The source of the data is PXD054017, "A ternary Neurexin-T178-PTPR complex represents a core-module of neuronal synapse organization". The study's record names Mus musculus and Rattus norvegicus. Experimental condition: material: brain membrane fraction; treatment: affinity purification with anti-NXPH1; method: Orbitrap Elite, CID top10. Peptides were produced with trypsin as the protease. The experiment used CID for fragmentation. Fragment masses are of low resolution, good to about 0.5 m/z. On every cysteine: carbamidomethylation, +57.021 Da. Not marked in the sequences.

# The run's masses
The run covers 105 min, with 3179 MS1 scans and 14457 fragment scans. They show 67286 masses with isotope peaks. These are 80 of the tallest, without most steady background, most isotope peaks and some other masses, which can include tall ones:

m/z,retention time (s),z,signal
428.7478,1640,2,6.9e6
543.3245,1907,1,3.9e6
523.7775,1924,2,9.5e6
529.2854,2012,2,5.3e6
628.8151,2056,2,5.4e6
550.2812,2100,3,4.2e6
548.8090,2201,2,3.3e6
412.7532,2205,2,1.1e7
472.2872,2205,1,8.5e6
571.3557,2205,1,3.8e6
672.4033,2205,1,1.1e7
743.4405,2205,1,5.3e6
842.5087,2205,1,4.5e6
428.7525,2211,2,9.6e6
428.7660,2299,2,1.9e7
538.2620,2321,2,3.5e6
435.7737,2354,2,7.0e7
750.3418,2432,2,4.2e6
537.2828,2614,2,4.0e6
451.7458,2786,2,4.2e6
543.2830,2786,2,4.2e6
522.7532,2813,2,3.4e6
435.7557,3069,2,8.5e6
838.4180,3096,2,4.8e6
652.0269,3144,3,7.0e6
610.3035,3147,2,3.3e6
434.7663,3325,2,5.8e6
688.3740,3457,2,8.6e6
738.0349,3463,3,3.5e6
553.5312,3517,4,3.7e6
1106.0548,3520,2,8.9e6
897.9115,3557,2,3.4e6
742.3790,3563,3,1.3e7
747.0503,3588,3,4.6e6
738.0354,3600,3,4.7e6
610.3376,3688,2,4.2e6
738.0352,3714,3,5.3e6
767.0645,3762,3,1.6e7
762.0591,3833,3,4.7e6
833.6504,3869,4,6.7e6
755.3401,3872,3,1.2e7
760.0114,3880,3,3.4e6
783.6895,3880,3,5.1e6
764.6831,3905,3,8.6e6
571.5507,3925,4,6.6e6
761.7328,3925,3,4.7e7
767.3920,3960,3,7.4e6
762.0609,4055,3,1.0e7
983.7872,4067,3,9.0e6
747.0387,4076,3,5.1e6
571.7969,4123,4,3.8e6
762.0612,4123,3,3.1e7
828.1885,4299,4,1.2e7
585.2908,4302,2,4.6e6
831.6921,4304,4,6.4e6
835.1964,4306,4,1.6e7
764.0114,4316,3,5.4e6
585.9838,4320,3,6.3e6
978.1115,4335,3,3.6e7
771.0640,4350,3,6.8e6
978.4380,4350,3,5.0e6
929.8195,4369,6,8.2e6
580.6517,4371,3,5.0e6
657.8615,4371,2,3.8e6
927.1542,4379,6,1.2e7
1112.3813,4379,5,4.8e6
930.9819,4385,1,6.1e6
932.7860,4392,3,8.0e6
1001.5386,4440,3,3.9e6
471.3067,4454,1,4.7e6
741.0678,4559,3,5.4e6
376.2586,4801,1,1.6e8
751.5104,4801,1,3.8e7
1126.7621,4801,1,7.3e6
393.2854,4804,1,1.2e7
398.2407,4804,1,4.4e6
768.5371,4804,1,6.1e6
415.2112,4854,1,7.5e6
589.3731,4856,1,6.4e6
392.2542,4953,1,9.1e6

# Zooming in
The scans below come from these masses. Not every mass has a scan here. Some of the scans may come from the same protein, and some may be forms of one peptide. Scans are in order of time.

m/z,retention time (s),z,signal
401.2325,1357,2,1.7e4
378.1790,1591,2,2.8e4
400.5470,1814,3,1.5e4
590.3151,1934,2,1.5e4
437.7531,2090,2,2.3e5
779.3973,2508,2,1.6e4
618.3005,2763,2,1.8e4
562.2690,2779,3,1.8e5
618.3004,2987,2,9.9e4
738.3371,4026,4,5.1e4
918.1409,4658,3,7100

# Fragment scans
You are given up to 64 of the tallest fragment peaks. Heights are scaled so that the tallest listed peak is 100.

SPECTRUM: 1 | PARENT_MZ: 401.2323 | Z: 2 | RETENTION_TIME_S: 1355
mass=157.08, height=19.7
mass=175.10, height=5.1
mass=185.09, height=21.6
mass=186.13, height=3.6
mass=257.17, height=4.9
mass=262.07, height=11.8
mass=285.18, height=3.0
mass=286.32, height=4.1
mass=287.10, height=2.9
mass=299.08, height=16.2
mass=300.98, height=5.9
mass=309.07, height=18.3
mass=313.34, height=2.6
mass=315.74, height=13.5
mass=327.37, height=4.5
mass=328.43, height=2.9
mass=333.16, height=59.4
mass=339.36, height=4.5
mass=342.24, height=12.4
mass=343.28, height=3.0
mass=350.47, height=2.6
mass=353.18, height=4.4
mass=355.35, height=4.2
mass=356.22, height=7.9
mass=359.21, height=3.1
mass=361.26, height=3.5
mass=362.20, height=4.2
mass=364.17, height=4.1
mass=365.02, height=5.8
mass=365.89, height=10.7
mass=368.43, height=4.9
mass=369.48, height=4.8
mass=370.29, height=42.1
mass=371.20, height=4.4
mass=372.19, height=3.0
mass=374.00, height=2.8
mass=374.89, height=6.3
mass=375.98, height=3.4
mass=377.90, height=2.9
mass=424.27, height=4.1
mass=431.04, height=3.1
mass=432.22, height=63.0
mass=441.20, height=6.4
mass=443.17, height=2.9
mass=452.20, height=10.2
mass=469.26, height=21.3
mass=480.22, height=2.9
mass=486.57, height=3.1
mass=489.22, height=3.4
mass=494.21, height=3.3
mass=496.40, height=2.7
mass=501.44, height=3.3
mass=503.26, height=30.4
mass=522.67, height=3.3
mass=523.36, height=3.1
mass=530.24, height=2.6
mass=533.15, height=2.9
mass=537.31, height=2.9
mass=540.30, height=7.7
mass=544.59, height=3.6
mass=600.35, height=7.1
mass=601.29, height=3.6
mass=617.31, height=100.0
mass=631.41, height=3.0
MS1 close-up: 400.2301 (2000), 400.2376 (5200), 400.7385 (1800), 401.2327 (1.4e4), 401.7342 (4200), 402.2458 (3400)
Peak identities: {"a2 or y1-H2O": 157.08, "y1": 175.10, "b2": 185.09, "y2": 262.07, "b3": 299.08, "y6^2": 309.07, "y3": 333.16, "b4": 356.22, "b5-NH3": 452.20, "b5": 469.26, "y5": 503.26, "b6": 540.30, "y6": 617.31}
Likeliest peptide: IANGIASR
Est. probability: 99%
Alternative assignments: n/a
Protein: DDB1 and CUL4 associated factor 1 (Dcaf1, A0ABK0L5X1, Rattus norvegicus)

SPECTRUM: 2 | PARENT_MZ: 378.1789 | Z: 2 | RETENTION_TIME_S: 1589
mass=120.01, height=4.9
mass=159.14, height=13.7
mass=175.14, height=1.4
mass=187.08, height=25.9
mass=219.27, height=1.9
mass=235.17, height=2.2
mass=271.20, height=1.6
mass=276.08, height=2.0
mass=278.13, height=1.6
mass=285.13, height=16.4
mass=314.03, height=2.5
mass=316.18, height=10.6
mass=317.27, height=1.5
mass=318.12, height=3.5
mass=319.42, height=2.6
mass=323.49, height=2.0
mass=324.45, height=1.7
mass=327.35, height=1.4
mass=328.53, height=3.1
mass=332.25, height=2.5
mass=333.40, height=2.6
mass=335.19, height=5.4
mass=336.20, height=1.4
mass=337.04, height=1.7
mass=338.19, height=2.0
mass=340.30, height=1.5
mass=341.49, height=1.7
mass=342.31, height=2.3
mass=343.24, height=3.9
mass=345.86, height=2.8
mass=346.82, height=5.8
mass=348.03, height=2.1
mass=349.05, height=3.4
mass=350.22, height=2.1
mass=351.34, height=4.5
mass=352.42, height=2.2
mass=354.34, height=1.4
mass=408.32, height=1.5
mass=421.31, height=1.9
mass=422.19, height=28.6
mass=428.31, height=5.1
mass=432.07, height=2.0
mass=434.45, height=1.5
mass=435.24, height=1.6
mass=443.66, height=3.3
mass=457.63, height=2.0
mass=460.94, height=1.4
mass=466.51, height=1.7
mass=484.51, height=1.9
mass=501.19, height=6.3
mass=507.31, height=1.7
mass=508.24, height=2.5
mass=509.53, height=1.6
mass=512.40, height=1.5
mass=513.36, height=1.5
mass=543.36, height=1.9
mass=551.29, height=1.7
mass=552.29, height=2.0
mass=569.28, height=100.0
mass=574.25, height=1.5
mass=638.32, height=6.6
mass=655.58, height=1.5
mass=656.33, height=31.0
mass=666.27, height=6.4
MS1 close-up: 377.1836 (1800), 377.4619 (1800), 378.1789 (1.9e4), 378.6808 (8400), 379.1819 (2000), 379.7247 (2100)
Peak identities: {"a2": 159.14, "b2": 187.08, "y5^2": 285.13, "y5-NH3": 552.29, "y5": 569.28, "y6-H2O": 666.27}
Likeliest peptide: ADGHMPK
Est. probability: 75%
Alternative assignments: something unlisted, 25%
Protein: Zinc fingers and homeoboxes protein 3 (Zhx3, Q8C0Q2), if the peptide is right

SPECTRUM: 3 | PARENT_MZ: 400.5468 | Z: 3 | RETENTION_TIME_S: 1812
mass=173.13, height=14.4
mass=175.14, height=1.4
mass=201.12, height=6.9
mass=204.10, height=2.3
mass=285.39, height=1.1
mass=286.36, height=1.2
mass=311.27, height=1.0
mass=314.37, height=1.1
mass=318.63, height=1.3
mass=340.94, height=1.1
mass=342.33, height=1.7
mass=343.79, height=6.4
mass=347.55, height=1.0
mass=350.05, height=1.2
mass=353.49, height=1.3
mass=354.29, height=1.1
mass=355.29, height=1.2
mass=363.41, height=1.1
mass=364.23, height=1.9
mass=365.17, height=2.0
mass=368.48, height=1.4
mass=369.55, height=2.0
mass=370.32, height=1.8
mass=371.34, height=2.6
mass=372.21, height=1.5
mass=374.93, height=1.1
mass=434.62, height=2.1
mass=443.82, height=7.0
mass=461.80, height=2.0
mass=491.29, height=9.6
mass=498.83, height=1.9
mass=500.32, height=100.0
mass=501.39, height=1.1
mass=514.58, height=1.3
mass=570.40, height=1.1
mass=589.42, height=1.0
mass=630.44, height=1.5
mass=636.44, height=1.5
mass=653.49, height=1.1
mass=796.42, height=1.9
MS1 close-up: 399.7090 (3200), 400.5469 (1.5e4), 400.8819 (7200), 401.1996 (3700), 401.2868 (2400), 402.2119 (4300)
Peak identities: {"a2": 173.13, "b2": 201.12, "y2": 204.10, "y8-H2O^2": 434.62, "y8^2": 443.82, "y9-H2O^2": 491.29, "y9^2": 500.32}
Likeliest peptide: SIIIHTSEDGK
Est. probability: 25%
Alternative assignments: QQ[Deamidated]LEAGPEKAK, 5%; something unlisted, 70%
The evidence is split between these peptides.

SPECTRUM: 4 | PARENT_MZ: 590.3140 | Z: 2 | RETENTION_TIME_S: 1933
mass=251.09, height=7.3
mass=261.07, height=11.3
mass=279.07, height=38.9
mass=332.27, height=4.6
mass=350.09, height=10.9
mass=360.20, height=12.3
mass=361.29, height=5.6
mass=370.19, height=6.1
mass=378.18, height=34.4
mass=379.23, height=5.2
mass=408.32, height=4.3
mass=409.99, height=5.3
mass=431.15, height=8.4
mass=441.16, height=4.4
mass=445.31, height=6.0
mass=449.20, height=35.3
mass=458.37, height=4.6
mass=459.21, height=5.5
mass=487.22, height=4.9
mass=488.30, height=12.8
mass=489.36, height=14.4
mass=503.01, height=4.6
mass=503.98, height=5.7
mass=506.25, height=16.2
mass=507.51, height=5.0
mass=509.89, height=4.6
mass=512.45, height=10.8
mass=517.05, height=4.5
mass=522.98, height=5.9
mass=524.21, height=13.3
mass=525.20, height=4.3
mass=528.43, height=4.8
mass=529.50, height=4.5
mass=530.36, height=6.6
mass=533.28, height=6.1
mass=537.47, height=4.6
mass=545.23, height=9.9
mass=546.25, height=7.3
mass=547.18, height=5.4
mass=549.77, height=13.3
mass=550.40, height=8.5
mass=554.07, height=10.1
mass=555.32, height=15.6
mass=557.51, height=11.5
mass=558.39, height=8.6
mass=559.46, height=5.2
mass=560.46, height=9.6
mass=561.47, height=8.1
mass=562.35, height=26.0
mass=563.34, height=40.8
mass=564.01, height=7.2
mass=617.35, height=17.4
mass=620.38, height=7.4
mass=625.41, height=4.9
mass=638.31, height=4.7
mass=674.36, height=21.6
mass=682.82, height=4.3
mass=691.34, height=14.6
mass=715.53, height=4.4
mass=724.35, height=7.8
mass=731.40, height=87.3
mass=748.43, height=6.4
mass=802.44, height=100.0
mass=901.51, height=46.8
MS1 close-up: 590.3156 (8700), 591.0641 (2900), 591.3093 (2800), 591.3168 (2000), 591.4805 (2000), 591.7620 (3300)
Peak identities: {"a2": 251.09, "b2-H2O": 261.07, "b2": 279.07, "a3": 350.09, "b3-H2O": 360.20, "b3": 378.18, "b3 iso1": 379.23, "b4-H2O": 431.15, "b4": 449.20, "b5-H2O": 488.30, "y5": 489.36, "b5": 506.25, "b6-H2O": 545.23, "y6": 560.46, "b6": 563.34, "y7": 617.35, "b7": 620.38, "y8": 674.36, "b8": 691.34, "y9": 731.40, "b9": 748.43, "y10": 802.44, "y11": 901.51}
Likeliest peptide: [Formyl]-HLVAGGGAGAVSR
Est. probability: 45%
Alternative assignments: something unlisted, 55%
Protein: Mitochondrial adenyl nucleotide antiporter SLC25A25 (Slc25a25, A2ASZ8), if the peptide is right

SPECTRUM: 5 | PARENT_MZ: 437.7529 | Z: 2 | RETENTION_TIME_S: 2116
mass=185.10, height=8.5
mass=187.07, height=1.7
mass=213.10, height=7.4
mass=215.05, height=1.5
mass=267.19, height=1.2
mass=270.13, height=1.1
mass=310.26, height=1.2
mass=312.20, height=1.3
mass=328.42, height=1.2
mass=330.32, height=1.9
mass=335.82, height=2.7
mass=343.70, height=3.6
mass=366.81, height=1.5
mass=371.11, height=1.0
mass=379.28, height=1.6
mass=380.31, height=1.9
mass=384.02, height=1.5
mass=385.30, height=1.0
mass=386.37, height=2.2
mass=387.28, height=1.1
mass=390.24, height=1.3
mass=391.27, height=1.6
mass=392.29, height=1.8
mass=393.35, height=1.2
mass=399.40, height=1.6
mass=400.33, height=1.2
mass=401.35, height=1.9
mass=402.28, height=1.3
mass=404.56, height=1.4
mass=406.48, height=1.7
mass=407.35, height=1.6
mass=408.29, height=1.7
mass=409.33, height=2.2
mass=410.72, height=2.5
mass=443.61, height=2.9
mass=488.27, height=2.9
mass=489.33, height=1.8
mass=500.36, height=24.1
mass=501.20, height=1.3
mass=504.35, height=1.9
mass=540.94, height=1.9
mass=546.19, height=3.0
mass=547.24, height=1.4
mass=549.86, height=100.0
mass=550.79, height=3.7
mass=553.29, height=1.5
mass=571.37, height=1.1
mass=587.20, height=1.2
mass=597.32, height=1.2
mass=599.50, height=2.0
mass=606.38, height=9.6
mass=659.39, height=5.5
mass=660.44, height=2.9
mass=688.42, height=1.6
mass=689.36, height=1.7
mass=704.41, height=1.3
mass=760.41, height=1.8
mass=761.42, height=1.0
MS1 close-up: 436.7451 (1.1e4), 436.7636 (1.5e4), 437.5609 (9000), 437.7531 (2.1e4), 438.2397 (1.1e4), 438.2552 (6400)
Peak identities: nothing assigned
Likeliest peptide: no peptide assigned

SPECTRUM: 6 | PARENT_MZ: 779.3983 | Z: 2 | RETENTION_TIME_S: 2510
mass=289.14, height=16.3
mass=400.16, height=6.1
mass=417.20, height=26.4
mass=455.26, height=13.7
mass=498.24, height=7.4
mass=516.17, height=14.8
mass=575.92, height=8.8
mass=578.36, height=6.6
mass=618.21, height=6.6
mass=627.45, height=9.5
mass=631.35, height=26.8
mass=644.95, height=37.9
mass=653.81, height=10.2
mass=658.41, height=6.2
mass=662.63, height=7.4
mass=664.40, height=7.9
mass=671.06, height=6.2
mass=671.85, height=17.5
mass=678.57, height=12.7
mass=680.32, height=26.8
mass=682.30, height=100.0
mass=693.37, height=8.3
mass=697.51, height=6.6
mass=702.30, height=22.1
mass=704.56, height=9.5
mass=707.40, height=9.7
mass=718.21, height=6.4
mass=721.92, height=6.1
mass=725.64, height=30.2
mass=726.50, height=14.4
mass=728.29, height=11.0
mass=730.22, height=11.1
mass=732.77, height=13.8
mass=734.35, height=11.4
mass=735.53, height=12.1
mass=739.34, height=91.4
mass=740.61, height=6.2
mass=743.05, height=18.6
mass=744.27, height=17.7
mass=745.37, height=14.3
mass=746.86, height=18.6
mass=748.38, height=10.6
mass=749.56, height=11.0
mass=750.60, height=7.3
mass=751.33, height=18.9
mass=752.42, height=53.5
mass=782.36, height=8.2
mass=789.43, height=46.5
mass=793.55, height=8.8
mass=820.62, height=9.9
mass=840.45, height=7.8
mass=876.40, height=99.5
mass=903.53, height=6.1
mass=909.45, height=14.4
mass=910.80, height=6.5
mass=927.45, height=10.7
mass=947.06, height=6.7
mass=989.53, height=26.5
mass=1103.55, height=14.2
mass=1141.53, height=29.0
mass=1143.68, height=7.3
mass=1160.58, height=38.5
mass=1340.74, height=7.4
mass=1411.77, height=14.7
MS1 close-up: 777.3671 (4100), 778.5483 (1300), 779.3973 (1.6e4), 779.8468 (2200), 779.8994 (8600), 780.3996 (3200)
Peak identities: {"y3": 289.14, "y4-NH3": 400.16, "y4": 417.20, "b5": 455.26, "y5-H2O": 498.24, "y5": 516.17, "y6": 631.35, "y13^2": 644.95, "b7-H2O": 664.40, "y14^2": 680.32, "b7": 682.30, "y7": 702.30, "b8-H2O": 751.33, "b8-NH3": 752.42, "y8": 789.43, "y9": 876.40, "b10-H2O": 909.45, "b10": 927.45, "y10": 989.53, "y11": 1103.55, "b12": 1141.53, "y12-NH3": 1143.68, "y12": 1160.58, "b14": 1340.74, "b15": 1411.77}
Likeliest peptide: [Formyl]-AVAQGNLSSADVQAAK
Est. probability: 80%
Alternative assignments: something unlisted, 20%
Protein: Cytochrome b-c1 complex subunit 2, mitochondrial (Uqcrc2, Q9DB77), if the peptide is right

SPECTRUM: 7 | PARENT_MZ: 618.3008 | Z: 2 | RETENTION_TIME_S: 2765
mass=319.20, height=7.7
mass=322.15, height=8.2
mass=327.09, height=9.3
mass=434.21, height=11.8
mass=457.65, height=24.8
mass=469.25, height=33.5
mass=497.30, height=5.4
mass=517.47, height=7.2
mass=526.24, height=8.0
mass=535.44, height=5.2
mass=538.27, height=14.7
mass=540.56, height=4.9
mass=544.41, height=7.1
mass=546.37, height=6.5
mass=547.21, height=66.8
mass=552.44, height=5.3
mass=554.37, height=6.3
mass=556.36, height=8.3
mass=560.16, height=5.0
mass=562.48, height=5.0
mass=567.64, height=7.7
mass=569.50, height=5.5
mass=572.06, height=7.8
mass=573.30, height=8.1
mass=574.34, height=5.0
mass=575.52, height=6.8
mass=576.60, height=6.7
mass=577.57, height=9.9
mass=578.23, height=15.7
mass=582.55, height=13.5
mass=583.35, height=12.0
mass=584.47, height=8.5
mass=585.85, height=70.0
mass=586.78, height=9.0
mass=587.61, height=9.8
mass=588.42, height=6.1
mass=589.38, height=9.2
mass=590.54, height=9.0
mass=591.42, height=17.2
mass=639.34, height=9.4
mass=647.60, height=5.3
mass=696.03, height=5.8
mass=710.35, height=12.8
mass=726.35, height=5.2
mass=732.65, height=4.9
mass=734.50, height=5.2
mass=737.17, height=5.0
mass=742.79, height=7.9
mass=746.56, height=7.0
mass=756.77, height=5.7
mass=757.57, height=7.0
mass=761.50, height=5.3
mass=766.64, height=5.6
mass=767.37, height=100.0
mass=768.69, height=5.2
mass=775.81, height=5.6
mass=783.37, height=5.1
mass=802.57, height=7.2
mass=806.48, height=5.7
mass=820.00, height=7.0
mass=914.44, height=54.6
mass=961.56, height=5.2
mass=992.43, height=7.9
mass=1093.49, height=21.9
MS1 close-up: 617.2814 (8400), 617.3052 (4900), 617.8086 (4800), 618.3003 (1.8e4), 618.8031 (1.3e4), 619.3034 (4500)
Peak identities: {"y3": 319.20, "y4": 434.21, "b4": 469.25, "b5": 526.24, "y9-H2O^2": 538.27, "y9^2": 547.21, "b6": 639.34, "y6": 710.35, "y7": 767.37, "y9": 1093.49}
Likeliest peptide: AAYYGIYDTAK
Est. probability: 99%
Alternative assignments: n/a
Protein: ADP/ATP translocase (ENSRNOG00000063076, A0A8I6GK78, Rattus norvegicus)

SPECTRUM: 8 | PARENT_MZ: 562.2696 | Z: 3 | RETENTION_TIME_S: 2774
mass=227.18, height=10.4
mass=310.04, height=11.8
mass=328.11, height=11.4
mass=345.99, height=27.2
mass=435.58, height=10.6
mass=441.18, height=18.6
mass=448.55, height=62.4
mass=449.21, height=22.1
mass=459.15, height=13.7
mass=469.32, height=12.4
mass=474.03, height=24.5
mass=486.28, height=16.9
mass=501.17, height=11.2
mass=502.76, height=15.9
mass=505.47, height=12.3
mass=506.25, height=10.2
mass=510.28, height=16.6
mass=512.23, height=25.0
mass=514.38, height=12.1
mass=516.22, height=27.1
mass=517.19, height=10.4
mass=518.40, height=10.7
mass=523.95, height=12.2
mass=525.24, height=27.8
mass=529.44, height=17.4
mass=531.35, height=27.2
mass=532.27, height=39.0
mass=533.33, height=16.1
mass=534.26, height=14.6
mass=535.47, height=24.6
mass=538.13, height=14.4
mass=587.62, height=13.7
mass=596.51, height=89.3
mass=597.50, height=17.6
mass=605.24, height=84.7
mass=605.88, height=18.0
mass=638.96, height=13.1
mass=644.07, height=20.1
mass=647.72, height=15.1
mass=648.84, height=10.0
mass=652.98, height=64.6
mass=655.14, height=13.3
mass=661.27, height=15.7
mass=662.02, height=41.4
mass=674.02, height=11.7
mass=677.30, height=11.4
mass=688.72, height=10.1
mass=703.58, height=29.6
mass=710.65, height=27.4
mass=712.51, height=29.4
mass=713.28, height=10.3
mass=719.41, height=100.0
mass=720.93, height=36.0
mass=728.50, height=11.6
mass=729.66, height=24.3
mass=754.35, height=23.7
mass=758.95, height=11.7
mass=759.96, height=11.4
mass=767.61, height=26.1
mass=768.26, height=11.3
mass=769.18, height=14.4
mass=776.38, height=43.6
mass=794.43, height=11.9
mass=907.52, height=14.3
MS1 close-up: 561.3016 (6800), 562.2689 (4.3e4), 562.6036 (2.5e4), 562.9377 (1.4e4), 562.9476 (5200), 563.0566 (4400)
Peak identities: nothing assigned
Likeliest peptide: none found

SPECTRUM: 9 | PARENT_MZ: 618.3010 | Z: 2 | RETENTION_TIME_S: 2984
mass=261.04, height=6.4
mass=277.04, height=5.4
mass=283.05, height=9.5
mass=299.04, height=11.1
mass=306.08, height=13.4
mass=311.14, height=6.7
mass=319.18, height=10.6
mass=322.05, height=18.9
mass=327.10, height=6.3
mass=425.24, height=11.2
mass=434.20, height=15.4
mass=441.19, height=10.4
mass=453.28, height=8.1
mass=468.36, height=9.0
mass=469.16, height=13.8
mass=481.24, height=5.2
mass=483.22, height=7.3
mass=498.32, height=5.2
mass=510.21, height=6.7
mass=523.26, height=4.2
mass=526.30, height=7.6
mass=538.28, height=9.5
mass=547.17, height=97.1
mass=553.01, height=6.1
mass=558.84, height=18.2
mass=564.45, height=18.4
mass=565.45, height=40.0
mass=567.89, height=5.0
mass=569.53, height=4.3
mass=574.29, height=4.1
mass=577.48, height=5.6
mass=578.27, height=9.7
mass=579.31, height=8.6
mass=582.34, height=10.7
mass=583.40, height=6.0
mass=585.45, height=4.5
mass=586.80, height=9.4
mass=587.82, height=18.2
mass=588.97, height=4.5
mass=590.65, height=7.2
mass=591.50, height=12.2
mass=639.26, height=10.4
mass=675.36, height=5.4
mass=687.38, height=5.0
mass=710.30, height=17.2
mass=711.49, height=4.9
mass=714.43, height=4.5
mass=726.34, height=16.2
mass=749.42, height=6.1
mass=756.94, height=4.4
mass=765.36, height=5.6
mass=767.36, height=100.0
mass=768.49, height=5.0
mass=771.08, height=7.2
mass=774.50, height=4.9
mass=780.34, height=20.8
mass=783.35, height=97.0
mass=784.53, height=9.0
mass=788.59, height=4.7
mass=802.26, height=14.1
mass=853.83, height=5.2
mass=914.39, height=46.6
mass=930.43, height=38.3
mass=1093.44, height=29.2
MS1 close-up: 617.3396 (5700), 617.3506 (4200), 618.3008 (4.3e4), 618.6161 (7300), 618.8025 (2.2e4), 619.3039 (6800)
Same precursor as scan 7, but 4 min later. The peaks in common include scan 7's b5, b6, y3, y4, y6, y7, y9 and y9^2.
Peak identities: {"y5^2": 299.04, "b3": 306.08, "y3": 319.18, "y4": 434.20, "a4": 441.19, "b4": 469.16, "b5": 526.30, "y9^2": 547.17, "b6": 639.26, "y6": 710.30, "y6 iso1": 711.49, "y7-H2O": 749.42, "y7": 767.36, "y7 iso1": 768.49, "b7": 802.26, "y8": 930.43, "y9": 1093.44}
Likeliest peptide: AAYYGIYDTAK
Est. probability: 99%
Alternative assignments: n/a
Protein: ADP/ATP translocase (ENSRNOG00000063076, A0A8I6GK78, Rattus norvegicus)

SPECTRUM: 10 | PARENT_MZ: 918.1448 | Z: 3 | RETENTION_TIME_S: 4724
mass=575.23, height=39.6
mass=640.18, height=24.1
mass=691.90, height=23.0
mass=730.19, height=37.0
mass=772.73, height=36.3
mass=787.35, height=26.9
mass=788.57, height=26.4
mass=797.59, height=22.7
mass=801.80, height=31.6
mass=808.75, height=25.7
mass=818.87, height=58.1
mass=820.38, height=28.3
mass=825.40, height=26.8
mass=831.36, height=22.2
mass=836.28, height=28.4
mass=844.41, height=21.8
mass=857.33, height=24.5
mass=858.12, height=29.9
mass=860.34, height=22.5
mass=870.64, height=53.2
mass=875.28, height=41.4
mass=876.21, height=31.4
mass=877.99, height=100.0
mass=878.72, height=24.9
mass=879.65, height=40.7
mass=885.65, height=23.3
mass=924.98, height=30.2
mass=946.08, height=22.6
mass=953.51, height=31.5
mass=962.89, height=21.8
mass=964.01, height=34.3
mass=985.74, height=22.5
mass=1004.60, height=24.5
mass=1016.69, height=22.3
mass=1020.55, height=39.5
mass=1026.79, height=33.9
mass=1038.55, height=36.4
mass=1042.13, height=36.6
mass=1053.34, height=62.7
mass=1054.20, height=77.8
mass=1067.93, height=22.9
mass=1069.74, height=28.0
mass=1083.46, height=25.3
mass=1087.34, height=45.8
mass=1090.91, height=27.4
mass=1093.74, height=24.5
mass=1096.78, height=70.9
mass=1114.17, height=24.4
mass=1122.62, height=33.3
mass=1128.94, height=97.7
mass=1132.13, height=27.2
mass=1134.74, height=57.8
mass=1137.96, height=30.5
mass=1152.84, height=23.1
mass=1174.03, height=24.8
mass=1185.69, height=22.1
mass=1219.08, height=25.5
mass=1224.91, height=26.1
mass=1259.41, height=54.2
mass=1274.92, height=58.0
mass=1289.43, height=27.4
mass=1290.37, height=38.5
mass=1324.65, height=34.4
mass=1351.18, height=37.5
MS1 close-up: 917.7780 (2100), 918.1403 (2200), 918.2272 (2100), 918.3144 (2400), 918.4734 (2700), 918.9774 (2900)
Peak identities: nothing assigned
Likeliest peptide: no confident match

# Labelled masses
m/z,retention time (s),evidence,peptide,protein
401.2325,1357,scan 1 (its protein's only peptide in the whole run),IANGIASR,Dcaf1 (rests on one peptide)
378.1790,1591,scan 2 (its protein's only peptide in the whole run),ADGHMPK (uncertain),"Zhx3, if the peptide is right (rests on one peptide)"
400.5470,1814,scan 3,SIIIHTSEDGK (only a guess),-
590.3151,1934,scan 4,[Formyl]-HLVAGGGAGAVSR (only a guess),"Slc25a25, if the peptide is right"
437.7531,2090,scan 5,no label,-
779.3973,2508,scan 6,[Formyl]-AVAQGNLSSADVQAAK (uncertain),"Uqcrc2, if the peptide is right"
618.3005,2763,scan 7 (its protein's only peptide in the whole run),AAYYGIYDTAK,ADP/ATP translocase (A0A8I6GK78) (rests on one peptide)
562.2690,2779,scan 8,no label,-
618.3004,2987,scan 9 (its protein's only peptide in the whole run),AAYYGIYDTAK,ADP/ATP translocase (A0A8I6GK78) (rests on one peptide)
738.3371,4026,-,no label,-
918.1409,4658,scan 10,no label,-